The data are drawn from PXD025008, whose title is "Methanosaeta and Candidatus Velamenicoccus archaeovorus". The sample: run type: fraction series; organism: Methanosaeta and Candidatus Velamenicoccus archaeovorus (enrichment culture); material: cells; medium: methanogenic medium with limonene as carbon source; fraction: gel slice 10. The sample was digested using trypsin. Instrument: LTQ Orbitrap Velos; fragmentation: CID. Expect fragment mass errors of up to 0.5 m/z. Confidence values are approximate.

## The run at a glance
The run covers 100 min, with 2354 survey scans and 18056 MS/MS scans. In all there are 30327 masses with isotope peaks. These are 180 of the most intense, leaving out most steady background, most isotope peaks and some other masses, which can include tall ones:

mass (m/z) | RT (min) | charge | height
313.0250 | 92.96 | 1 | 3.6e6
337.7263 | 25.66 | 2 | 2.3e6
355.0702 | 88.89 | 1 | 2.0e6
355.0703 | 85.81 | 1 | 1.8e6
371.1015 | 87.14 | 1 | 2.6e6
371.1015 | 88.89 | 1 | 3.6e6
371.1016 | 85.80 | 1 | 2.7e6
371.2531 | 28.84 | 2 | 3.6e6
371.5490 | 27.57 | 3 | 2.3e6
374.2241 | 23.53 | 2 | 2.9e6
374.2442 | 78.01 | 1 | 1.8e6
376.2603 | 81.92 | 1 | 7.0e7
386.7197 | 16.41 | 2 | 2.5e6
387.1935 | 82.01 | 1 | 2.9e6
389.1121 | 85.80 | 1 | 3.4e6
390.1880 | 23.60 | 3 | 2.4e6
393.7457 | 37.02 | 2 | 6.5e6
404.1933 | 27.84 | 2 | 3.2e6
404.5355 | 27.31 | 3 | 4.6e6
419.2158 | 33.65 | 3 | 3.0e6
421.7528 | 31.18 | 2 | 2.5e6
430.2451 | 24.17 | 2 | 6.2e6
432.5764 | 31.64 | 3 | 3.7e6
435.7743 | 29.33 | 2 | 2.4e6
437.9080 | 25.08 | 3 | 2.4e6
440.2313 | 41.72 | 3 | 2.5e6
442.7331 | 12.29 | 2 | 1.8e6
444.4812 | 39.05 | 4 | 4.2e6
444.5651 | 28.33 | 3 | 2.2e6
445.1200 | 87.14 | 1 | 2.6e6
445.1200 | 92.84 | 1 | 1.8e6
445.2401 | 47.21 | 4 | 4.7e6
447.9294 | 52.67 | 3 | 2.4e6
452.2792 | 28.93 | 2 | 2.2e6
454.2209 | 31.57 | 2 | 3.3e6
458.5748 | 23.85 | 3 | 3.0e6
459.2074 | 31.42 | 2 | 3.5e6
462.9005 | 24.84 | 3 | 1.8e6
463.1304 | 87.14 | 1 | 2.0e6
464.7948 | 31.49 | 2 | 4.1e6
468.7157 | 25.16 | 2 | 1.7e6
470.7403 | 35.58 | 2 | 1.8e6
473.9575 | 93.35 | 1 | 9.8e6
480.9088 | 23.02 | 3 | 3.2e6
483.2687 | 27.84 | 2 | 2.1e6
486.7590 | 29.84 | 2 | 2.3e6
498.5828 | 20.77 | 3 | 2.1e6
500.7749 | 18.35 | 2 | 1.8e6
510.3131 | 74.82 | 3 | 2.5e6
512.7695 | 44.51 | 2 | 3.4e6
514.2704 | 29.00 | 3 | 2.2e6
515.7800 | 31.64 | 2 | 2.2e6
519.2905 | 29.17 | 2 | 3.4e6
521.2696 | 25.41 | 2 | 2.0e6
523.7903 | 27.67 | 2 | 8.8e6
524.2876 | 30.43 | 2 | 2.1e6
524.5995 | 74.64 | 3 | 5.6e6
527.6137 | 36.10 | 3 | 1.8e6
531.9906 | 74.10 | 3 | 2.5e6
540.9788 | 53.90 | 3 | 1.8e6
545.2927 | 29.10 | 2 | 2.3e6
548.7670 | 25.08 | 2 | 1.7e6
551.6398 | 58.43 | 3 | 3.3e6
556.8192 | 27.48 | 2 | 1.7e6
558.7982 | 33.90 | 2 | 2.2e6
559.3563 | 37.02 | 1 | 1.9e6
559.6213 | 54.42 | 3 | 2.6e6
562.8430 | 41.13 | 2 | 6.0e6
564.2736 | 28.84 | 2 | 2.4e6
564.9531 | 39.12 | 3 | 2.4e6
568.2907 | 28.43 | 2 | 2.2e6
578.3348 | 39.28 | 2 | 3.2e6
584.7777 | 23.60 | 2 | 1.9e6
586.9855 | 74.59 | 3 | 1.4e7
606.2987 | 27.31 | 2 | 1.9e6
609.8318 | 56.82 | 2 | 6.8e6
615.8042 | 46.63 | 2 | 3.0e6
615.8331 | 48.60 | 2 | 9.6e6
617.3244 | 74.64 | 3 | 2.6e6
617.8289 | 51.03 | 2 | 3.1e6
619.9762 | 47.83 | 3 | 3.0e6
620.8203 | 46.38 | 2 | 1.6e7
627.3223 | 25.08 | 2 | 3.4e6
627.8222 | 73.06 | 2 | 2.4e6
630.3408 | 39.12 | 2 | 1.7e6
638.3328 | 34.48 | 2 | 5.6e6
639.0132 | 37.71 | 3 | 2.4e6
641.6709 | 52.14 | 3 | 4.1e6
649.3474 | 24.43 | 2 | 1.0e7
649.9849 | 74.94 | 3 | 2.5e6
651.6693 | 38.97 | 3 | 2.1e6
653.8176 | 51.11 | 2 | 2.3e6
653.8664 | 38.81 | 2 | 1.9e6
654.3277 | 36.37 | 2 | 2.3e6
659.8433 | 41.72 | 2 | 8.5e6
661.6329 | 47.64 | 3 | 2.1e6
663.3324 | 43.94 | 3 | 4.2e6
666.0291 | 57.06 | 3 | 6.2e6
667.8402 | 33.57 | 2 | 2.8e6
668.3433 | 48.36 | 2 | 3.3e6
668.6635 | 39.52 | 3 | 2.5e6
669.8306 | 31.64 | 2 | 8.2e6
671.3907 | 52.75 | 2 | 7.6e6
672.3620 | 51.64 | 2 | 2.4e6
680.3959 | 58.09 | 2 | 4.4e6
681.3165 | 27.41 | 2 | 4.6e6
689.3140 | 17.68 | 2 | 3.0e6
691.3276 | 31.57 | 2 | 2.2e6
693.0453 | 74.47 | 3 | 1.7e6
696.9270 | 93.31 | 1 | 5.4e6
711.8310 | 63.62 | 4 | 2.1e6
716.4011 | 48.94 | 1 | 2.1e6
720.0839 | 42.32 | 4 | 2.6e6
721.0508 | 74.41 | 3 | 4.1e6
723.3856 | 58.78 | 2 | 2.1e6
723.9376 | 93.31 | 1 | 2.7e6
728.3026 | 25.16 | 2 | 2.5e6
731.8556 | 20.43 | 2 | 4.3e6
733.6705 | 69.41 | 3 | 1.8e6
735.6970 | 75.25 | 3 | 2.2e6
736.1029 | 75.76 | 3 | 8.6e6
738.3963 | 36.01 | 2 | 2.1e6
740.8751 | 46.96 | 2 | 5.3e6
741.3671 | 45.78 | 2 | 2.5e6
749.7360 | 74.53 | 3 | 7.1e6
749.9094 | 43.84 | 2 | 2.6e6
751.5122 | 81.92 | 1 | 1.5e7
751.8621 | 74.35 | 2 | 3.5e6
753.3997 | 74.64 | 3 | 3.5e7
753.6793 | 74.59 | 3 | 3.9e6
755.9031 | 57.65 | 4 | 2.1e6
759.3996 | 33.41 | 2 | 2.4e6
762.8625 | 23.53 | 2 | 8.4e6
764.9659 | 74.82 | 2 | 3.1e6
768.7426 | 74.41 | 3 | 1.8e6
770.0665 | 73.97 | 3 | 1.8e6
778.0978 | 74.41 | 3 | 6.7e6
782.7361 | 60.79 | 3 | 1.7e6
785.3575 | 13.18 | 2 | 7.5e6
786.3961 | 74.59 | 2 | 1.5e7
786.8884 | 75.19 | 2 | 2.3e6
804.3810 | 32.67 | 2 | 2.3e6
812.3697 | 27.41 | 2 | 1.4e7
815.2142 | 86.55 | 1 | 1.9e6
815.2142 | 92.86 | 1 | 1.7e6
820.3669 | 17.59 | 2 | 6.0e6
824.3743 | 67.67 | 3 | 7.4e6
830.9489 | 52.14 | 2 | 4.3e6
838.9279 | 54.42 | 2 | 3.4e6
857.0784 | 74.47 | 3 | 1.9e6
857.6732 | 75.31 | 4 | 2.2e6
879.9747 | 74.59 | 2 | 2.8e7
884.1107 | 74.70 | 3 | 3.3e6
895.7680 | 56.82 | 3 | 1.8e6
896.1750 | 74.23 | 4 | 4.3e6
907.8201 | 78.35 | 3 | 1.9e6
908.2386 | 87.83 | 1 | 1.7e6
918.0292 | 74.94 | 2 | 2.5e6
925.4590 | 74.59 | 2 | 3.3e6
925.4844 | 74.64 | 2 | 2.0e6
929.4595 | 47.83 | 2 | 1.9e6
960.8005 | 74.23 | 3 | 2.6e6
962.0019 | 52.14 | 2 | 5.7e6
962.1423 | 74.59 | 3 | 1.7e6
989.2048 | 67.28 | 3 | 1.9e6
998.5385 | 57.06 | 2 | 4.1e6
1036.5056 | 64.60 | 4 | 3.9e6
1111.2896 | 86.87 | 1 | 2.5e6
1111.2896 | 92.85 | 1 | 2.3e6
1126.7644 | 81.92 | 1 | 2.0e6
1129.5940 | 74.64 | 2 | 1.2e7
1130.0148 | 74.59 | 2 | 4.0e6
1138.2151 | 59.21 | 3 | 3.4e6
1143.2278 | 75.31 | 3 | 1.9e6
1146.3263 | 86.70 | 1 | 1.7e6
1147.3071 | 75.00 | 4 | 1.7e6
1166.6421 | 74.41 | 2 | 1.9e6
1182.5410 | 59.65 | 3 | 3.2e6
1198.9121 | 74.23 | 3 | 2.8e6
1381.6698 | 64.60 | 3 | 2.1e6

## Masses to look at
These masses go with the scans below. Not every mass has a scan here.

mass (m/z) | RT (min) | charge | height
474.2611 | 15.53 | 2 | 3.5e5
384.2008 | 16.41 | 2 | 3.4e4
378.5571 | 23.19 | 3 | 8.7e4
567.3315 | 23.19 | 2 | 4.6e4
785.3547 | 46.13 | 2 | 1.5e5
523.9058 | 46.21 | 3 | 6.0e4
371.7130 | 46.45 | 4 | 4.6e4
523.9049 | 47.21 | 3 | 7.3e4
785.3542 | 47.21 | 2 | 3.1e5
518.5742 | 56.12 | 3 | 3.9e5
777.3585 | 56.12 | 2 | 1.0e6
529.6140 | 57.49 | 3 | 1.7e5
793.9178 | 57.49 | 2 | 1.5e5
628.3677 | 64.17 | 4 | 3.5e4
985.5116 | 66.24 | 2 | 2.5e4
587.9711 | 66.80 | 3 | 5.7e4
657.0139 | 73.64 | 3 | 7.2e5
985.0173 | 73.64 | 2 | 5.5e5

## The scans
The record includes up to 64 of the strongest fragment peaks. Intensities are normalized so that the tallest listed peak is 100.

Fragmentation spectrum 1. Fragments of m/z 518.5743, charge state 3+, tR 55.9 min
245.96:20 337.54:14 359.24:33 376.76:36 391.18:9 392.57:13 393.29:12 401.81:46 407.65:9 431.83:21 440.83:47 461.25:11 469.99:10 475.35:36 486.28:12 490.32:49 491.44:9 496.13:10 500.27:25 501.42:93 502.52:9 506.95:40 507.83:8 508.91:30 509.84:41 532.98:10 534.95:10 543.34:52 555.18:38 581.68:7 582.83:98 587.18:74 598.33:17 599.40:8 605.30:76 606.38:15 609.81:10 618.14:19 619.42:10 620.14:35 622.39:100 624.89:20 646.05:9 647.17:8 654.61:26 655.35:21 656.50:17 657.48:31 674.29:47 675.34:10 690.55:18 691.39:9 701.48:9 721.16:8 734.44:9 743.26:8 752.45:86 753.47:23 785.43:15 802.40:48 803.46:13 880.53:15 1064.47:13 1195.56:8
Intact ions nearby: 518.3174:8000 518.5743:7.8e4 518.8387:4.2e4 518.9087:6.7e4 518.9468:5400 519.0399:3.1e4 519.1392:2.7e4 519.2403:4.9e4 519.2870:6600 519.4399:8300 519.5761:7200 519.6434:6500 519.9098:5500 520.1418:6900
Top hit: LEENGMQFDMLAR - near certain
Peak annotations: y3+ 359.24, y4+ 490.32, y5+ 605.30, y6+ 752.45, y6++ 376.76, y7+ 880.53, y7++ 440.83, y9++ 534.95, y12++ 721.16, b4+ 486.28, b5+ 543.34, b6+ 674.29, b6++ 337.54, b7+ 802.40, b7++ 401.81, b8++ 475.35, b9+ 1064.47, b9++ 532.98, b10+ 1195.56, b10++ 598.33, b12++ 690.55, y6-H2O+ 734.44, y7-H2O++ 431.83, b11-H2O++ 646.05, y4+ isotope 491.44, y5+ isotope 606.38, b6+ isotope 675.34, y6+ isotope 753.47, b7+ isotope 803.46

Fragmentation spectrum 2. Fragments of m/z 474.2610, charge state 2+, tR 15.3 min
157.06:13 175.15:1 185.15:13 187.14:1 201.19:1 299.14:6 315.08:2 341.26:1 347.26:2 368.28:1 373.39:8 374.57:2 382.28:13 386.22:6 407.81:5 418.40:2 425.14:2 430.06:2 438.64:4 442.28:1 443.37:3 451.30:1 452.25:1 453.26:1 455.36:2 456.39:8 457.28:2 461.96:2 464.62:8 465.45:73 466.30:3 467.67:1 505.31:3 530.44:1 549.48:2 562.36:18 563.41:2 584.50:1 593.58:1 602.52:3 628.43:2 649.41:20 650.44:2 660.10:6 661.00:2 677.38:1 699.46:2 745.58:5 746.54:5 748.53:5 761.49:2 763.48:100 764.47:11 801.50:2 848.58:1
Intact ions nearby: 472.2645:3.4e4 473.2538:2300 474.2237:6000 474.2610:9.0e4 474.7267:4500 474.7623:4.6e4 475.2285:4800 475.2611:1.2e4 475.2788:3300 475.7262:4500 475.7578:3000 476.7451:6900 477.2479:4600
Top hit: AINSGSASLK - near certain
Peak annotations: y3+ 347.26, y5+ 505.31, y6+ 562.36, y7+ 649.41, y8+ 763.48, y8++ 382.28, b2+ 185.15, b3+ 299.14, b4+ 386.22, b5+ 443.37, y8-NH3+ 746.54, y8-H2O++ 373.39, a2+ 157.06, precursor-H2O++ 465.45, y6+ isotope 563.41, y7+ isotope 650.44, y8+ isotope 764.47

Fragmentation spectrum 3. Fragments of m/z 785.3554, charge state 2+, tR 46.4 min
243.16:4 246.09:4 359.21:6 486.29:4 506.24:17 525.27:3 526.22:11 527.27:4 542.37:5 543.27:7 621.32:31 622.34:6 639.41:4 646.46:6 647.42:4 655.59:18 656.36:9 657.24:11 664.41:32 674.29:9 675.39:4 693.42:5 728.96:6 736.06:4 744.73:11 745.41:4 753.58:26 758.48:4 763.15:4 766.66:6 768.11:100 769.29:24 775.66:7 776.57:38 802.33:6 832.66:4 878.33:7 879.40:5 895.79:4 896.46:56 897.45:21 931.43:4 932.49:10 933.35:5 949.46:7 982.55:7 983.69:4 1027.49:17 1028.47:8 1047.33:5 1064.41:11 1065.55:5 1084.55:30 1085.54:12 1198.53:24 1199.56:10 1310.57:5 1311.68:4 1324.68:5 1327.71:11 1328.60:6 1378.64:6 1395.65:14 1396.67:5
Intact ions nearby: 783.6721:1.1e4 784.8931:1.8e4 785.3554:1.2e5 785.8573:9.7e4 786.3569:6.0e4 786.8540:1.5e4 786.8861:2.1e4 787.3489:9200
Compared with scan 1, the neutral mass is about 16.00 Da heavier. Shared peaks include scan 1's b4+, b5+, b6+, b7+, b9+ and y3+. Moved by the same mass, divided by the ion's charge: scan 1's y4+ to 506.24, y5+ to 621.32, y7+ to 896.46, y12++ to 728.96.
Top hit: LEENGMQFDM[Oxidation]LAR - near certain
Peak annotations: y2+ 246.09, y3+ 359.21, y4+ 506.24, y5+ 621.32, y7+ 896.46, y8+ 1027.49, y9+ 1084.55, y10+ 1198.53, y11+ 1327.71, y11++ 664.41, y12++ 728.96, b2+ 243.16, b4+ 486.29, b5+ 543.27, b6+ 674.29, b7+ 802.33, b8+ 949.46, b9+ 1064.41, b11+ 1324.68, b12+ 1395.65, y11-NH3+ 1310.57, b5-H2O+ 525.27, b5-NH3+ 526.22, b6-NH3+ 657.24, b8-H2O+ 931.43, b8-NH3+ 932.49, b9-NH3+ 1047.33, b12-NH3+ 1378.64, precursor-H2O++ 776.57, b5-NH3+ isotope 527.27, y5+ isotope 622.34, b6+ isotope 675.39, y7+ isotope 897.45, b8-NH3+ isotope 933.35, y8+ isotope 1028.47, b9+ isotope 1065.55, y9+ isotope 1085.54, y10+ isotope 1199.56, y11-NH3+ isotope 1311.68, y11+ isotope 1328.60, b12+ isotope 1396.67

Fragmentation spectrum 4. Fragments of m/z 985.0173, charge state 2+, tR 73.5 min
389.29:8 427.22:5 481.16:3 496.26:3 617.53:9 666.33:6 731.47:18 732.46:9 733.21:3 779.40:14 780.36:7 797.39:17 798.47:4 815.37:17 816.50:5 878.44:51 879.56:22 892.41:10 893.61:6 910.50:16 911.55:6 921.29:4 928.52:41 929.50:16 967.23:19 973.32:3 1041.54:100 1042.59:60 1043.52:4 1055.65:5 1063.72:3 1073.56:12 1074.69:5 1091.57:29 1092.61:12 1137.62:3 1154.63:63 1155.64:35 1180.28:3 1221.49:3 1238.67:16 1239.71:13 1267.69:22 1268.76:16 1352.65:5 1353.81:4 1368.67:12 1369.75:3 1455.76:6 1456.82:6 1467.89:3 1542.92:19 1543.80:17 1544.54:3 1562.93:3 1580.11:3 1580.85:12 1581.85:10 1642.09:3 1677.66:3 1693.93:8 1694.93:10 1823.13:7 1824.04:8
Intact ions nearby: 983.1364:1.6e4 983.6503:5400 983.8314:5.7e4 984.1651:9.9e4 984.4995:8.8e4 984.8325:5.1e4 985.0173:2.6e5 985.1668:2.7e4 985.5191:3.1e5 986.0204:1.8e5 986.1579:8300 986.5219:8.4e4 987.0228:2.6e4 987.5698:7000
Top hit: GAQAVSSTLLYFNDIIEK - near certain
Peak annotations: y3+ 389.29, y5+ 617.53, y6+ 731.47, y7+ 878.44, y8+ 1041.54, y9+ 1154.63, y10+ 1267.69, y11+ 1368.67, y12+ 1455.76, y13+ 1542.92, y16++ 921.29, b5+ 427.22, b9+ 815.37, b10+ 928.52, b11+ 1091.57, b12+ 1238.67, b13+ 1352.65, b14+ 1467.89, b15+ 1580.85, b16+ 1693.93, y9-NH3+ 1137.62, y15-H2O+ 1694.93, b6-H2O+ 496.26, b9-H2O+ 797.39, b10-H2O+ 910.50, b11-H2O+ 1073.56, b12-NH3+ 1221.49, b15-H2O+ 1562.93, y6+ isotope 732.46, b9+ isotope 816.50, y7+ isotope 879.56, b10+ isotope 929.50, y8+ isotope 1042.59, b11+ isotope 1092.61, y9+ isotope 1155.64, b12+ isotope 1239.71, y10+ isotope 1268.76, b13+ isotope 1353.81, y11+ isotope 1369.75, y12+ isotope 1456.82, y13+ isotope 1543.80, b15+ isotope 1581.85

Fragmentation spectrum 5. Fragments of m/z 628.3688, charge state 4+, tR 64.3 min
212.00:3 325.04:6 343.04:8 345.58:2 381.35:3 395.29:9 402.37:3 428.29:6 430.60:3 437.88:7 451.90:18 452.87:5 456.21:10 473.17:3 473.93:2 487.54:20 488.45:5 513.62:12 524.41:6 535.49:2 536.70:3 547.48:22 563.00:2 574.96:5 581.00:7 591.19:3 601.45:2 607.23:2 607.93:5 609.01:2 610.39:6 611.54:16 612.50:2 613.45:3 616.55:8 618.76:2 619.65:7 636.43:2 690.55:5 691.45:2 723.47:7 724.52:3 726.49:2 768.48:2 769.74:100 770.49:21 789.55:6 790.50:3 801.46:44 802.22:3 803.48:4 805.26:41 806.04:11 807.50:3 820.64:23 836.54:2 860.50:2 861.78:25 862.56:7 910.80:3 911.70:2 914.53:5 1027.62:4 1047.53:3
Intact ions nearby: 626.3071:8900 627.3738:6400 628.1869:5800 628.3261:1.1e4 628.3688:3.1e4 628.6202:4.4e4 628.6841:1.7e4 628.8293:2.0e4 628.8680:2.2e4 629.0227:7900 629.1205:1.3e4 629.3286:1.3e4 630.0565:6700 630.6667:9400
Top hit: GHTPLLAVLAPNLPVKPSTLMVNK - very likely
Peak annotations: y14++ 769.74, y14+++ 513.62, y15++ 805.26, y16++ 861.78, b8+ 789.55, b8++ 395.29, b9++ 451.90, b10++ 487.54, b8+ isotope 790.50

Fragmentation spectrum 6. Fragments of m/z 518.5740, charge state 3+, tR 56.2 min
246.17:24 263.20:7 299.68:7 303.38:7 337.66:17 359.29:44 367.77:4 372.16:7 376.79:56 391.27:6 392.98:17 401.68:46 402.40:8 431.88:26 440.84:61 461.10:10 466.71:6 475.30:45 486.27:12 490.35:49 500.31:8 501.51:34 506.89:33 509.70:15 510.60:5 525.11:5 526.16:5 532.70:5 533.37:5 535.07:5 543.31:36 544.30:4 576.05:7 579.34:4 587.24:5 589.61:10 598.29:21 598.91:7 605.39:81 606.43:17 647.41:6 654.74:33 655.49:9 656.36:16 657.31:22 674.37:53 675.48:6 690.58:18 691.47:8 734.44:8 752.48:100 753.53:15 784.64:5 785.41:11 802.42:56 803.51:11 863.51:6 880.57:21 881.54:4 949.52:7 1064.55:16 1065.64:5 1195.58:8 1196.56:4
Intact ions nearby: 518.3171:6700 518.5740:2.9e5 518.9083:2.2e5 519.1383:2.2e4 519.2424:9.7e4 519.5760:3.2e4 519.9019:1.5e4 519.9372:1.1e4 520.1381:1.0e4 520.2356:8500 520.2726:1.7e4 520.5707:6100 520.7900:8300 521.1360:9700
Same precursor as scan 1 and at about the same time. Recurring here: scan 1's y3+, y4+, y5+, y6+, y6++, y7+, y7++ and y9++.
Top hit: LEENGMQFDMLAR - near certain
Peak annotations: y2+ 246.17, y3+ 359.29, y4+ 490.35, y5+ 605.39, y5++ 303.38, y6+ 752.48, y6++ 376.79, y7+ 880.57, y7++ 440.84, y9++ 535.07, b3+ 372.16, b4+ 486.27, b5+ 543.31, b6+ 674.37, b6++ 337.66, b7+ 802.42, b7++ 401.68, b8+ 949.52, b8++ 475.30, b9+ 1064.55, b9++ 532.70, b10+ 1195.58, b10++ 598.29, b11++ 654.74, b12++ 690.58, y6-H2O+ 734.44, y6-H2O++ 367.77, y7-NH3+ 863.51, y7-H2O++ 431.88, y11-H2O++ 647.41, b6-NH3+ 657.31, b7-NH3+ 785.41, b7-H2O++ 392.98, y11++ or b6-H2O+ 656.36, b5+ isotope 544.30, y5+ isotope 606.43, b6+ isotope 675.48, y6+ isotope 753.53, b7+ isotope 803.51, y7+ isotope 881.54, b9+ isotope 1065.64, b10+ isotope 1196.56

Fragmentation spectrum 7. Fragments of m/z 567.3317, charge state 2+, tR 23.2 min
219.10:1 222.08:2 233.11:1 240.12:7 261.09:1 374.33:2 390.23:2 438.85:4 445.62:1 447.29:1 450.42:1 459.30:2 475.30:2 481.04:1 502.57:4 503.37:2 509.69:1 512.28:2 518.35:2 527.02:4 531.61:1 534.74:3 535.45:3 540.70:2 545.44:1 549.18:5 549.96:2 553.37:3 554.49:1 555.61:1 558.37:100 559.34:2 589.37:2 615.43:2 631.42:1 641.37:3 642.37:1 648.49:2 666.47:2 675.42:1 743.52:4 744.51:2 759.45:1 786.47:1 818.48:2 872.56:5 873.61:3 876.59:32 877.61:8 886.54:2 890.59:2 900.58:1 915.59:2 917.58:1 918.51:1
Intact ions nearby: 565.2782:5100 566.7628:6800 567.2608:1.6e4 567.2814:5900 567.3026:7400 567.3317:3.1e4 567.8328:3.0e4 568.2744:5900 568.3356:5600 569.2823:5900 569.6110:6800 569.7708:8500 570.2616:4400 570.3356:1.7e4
Top hit: EKPLIYAATK - near certain
Peak annotations: y4+ 390.23, y5+ 553.37, y8+ 876.59, y8++ 438.85, y5-H2O+ 535.45, b2-H2O+ 240.12, precursor-H2O++ 558.37, y5+ isotope 554.49, y8+ isotope 877.61

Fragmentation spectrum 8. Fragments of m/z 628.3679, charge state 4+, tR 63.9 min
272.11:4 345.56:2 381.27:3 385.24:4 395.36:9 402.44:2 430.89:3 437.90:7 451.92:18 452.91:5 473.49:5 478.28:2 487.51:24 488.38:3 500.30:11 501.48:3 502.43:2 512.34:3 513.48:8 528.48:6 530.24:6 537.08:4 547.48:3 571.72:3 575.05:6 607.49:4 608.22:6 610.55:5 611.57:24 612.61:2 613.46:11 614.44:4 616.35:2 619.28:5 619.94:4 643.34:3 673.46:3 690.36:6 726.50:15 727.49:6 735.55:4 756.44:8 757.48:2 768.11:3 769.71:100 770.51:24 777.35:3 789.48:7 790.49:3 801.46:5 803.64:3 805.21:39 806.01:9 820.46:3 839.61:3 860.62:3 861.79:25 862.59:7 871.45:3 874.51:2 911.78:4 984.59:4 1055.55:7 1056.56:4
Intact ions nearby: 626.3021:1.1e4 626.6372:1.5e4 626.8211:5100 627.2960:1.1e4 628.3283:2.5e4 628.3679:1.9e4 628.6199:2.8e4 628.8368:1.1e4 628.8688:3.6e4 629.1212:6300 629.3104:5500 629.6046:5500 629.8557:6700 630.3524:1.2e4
The same precursor as scan 5 and at about the same time. Shared peaks include scan 5's b8+, b8++, b9++, b10++, y14++, y14+++, y15++ and y16++.
Top hit: GHTPLLAVLAPNLPVKPSTLMVNK - very likely
Peak annotations: y14++ 769.71, y14+++ 513.48, y15++ 805.21, y16++ 861.79, b6+ 619.28, b7+ 690.36, b8+ 789.48, b8++ 395.36, b9++ 451.92, b10++ 487.51, y8-H2O+ 871.45, b8+ isotope 790.49

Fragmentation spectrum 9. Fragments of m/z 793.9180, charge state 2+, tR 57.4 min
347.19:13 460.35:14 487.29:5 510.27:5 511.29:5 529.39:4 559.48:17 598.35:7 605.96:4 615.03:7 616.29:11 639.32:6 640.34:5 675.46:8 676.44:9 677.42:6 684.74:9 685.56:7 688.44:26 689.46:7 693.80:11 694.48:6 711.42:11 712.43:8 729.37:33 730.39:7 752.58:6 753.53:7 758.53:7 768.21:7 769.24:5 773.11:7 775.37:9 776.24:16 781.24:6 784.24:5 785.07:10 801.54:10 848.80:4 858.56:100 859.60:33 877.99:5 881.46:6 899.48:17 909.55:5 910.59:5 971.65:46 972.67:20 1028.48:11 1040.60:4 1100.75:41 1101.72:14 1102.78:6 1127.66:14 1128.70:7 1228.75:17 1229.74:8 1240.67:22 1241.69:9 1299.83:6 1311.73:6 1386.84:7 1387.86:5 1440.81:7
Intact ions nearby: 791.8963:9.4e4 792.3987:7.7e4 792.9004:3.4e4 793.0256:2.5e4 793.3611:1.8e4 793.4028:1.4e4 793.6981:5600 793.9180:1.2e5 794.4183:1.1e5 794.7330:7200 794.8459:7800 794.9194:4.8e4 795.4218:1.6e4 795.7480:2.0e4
Top hit: AESAQELGLEVLAEK - near certain
Peak annotations: y3+ 347.19, y4+ 460.35, y5+ 559.48, y6+ 688.44, y7+ 801.54, y8+ 858.56, y9+ 971.65, y10+ 1100.75, y11+ 1228.75, y11++ 615.03, y12+ 1299.83, y13+ 1386.84, y13++ 693.80, b5+ 487.29, b6+ 616.29, b7+ 729.37, b9+ 899.48, b10+ 1028.48, b11+ 1127.66, b12+ 1240.67, b13+ 1311.73, b14+ 1440.81, b6-H2O+ 598.35, b7-H2O+ 711.42, b9-H2O+ 881.46, precursor-H2O++ 785.07, y6+ isotope 689.46, b7+ isotope 730.39, y8+ isotope 859.60, y9+ isotope 972.67, y10+ isotope 1101.72, b11+ isotope 1128.70, y11+ isotope 1229.74, b12+ isotope 1241.69, y13+ isotope 1387.86

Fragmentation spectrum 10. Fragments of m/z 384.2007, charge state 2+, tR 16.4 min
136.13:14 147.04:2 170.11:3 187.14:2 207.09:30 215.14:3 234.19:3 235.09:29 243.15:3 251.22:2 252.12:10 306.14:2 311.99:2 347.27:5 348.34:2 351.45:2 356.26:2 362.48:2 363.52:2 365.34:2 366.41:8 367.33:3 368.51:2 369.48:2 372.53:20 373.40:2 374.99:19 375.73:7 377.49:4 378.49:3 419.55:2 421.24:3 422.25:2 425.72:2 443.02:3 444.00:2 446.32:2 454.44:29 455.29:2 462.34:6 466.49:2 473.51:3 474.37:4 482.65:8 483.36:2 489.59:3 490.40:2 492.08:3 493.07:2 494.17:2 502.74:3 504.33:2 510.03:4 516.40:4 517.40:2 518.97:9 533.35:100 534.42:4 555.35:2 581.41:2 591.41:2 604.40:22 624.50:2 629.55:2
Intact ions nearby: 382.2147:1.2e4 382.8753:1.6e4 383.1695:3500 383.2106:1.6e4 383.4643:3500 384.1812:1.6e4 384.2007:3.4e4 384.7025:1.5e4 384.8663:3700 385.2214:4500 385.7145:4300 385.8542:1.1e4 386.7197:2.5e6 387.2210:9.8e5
Top hit: YAADLSK - near certain
Peak annotations: y2+ 234.19, y3+ 347.27, y4+ 462.34, y5+ 533.35, y6+ 604.40, b2+ 235.09, b3+ 306.14, b4+ 421.24, a2+ 207.09

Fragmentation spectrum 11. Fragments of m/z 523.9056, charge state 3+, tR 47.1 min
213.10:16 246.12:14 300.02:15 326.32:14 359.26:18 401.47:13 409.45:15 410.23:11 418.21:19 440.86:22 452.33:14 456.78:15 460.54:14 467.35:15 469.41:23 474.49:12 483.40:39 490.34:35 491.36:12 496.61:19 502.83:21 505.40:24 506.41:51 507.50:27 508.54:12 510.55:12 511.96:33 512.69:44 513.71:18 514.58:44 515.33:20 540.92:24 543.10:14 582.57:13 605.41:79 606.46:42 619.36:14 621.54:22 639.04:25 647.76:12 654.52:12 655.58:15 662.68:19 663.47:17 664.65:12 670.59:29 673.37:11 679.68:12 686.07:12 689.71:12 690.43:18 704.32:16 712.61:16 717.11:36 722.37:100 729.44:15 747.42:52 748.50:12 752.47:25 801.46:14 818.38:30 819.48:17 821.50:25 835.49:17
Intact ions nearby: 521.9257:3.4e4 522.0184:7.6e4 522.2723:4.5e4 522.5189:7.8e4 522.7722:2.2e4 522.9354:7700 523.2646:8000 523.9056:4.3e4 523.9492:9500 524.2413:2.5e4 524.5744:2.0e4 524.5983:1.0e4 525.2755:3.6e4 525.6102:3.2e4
Against scan 1, this peptide measures about 15.99 Da heavier. The peaks in common include that scan's y3+, y4+, y5+, y6+ and y7++. Shifted by that mass, divided by the ion's charge: that scan's b6+ to 690.43, b7+ to 818.38, b8++ to 483.40, b9++ to 540.92.
Top hit: LEENGM[Oxidation]QFDMLAR - near certain
Peak annotations: y2+ 246.12, y3+ 359.26, y4+ 490.34, y5+ 605.41, y6+ 752.47, y7++ 440.86, y8++ 514.58, b6+ 690.43, b7+ 818.38, b8++ 483.40, b9++ 540.92, y4+ isotope 491.36, b7+ isotope 819.48

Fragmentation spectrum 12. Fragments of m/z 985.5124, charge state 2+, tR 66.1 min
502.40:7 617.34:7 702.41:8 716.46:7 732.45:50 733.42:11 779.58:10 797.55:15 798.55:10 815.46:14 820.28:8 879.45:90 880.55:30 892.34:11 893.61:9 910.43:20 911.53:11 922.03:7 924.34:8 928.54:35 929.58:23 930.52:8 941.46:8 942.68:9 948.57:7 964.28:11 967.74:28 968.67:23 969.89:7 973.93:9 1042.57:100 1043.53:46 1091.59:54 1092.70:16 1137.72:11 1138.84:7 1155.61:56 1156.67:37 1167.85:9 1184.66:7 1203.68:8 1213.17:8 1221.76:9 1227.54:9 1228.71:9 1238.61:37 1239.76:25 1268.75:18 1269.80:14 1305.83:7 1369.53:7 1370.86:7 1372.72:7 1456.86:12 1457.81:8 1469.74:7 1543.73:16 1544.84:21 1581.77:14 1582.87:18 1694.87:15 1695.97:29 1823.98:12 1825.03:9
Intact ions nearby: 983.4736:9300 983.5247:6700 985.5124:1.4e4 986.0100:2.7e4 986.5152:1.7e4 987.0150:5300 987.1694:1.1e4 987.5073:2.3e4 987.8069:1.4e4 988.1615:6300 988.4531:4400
Compared with scan 4, this peptide measures about 0.99 Da heavier. Recurring here: that scan's b9+, b10+, b11+, b12+ and y5+.
Top hit: GAQAVSSTLLYFN[Deamidated]DIIEK - near certain
Peak annotations: y4+ 502.40, y5+ 617.34, y6+ 732.45, y7+ 879.45, y8+ 1042.57, y9+ 1155.61, y10+ 1268.75, y12+ 1456.86, y13+ 1543.73, b8+ 702.41, b9+ 815.46, b10+ 928.54, b11+ 1091.59, b12+ 1238.61, b15+ 1581.77, b16+ 1694.87, y15-H2O+ 1695.97, b10-H2O+ 910.43, b17+ or y16-H2O+ 1823.98, y6+ isotope 733.42, y7+ isotope 880.55, b10+ isotope 929.58, y8+ isotope 1043.53, b11+ isotope 1092.70, y9+ isotope 1156.67, b12+ isotope 1239.76, y10+ isotope 1269.80, y12+ isotope 1457.81

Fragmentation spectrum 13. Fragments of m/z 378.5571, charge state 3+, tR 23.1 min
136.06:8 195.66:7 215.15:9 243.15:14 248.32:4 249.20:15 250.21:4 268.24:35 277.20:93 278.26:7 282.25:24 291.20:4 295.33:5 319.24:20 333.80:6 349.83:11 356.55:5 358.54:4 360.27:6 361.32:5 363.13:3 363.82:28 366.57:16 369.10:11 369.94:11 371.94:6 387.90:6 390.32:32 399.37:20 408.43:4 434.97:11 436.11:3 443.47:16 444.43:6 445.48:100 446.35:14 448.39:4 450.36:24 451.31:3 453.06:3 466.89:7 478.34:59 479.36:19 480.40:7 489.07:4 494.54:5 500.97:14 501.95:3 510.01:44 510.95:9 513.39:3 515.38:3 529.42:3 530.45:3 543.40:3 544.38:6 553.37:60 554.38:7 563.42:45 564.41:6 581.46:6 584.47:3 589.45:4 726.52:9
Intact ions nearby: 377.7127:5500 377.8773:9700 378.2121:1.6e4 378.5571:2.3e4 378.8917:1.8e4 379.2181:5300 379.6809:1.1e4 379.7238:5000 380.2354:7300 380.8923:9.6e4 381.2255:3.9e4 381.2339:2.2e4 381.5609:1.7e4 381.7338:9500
Top hit: EKPLIYAATK - near certain
Peak annotations: y2+ 248.32, y3+ 319.24, y4+ 390.32, y5+ 553.37, y5++ 277.20, y6++ 333.80, b5+ 581.46, b7++ 408.43, b4-H2O+ 450.36, b5-H2O++ 282.25, b6-H2O+ 726.52, b6-H2O++ 363.82, b7-H2O++ 399.37, b8-H2O++ 434.97, immonium Y 136.06, y5+ isotope 554.38

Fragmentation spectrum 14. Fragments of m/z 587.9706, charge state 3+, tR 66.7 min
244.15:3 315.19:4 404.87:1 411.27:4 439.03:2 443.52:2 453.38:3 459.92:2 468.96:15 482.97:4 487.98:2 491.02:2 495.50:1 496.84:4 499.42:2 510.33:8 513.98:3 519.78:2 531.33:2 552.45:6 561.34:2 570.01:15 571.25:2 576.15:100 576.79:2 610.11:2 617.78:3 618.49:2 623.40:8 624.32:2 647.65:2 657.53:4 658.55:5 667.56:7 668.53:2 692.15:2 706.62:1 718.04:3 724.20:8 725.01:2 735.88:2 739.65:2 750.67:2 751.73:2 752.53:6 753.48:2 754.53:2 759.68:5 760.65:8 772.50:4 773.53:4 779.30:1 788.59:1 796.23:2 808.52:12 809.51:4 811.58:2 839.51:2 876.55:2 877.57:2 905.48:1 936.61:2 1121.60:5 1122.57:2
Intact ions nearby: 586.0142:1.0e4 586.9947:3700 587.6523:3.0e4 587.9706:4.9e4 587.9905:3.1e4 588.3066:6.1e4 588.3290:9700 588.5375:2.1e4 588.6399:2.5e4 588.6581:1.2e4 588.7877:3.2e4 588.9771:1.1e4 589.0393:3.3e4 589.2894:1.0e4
Top hit: EIALHFDPSELVTYK - very likely
Peak annotations: y3+ 411.27, y4+ 510.33, y5+ 623.40, y6+ 752.53, y8+ 936.61, y8++ 468.96, y13++ 760.65, b10++ 570.01, b10-H2O+ 1121.60, y5+ isotope 624.32, y6+ isotope 753.48, b10-H2O+ isotope 1122.57

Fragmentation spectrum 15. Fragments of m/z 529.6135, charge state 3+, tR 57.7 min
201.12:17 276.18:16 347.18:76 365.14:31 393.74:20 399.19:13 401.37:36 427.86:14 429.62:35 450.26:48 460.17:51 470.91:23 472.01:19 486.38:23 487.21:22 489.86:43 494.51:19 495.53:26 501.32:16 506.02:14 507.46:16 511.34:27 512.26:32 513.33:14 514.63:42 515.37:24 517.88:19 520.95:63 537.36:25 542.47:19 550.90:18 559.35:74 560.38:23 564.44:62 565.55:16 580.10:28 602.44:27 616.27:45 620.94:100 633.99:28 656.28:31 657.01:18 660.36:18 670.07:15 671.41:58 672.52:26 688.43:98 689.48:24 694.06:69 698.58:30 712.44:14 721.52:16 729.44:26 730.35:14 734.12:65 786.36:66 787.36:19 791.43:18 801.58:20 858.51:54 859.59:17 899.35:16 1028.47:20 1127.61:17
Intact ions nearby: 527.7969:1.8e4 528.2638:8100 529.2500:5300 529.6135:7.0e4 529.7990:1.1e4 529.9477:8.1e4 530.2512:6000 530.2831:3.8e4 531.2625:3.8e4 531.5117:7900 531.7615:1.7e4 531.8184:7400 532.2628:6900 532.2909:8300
The same neutral mass as scan 9, in a different charge state and at about the same time. Recurring here: scan 9's b11+, y3+, y4+, y5+, y6+, y7+, y8+ and y13++.
Top hit: AESAQELGLEVLAEK - near certain
Peak annotations: y2+ 276.18, y3+ 347.18, y4+ 460.17, y5+ 559.35, y6+ 688.43, y7+ 801.58, y7++ 401.37, y8+ 858.51, y8++ 429.62, y9++ 486.38, y10++ 550.90, y13++ 694.06, b2+ 201.12, b6+ 616.27, b7+ 729.44, b7++ 365.14, b8+ 786.36, b8++ 393.74, b9+ 899.35, b9++ 450.26, b10+ 1028.47, b10++ 514.63, b11+ 1127.61, b11++ 564.44, b12++ 620.94, b13++ 656.28, y6-NH3+ 671.41, y5+ isotope 560.38, y6-NH3+ isotope 672.52, y6+ isotope 689.48, b7+ isotope 730.35, b8+ isotope 787.36, y8+ isotope 859.59

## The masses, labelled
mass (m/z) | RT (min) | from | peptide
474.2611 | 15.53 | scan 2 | AINSGSASLK
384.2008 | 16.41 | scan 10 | YAADLSK
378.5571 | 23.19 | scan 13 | EKPLIYAATK
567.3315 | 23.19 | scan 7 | EKPLIYAATK
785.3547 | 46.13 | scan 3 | LEENGMQFDM[Oxidation]LAR
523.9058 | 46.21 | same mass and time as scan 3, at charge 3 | LEENGMQFDM[Oxidation]LAR
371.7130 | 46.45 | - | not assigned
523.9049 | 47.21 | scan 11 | LEENGM[Oxidation]QFDMLAR
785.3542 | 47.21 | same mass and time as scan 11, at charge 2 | LEENGM[Oxidation]QFDMLAR
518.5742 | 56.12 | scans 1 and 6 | LEENGMQFDMLAR
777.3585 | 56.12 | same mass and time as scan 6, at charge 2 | LEENGMQFDMLAR
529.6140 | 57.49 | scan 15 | AESAQELGLEVLAEK
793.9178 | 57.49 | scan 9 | AESAQELGLEVLAEK
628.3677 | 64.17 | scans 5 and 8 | GHTPLLAVLAPNLPVKPSTLMVNK
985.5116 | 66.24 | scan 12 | GAQAVSSTLLYFN[Deamidated]DIIEK
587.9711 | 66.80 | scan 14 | EIALHFDPSELVTYK
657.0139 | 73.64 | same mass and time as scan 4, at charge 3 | GAQAVSSTLLYFNDIIEK
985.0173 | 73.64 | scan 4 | GAQAVSSTLLYFNDIIEK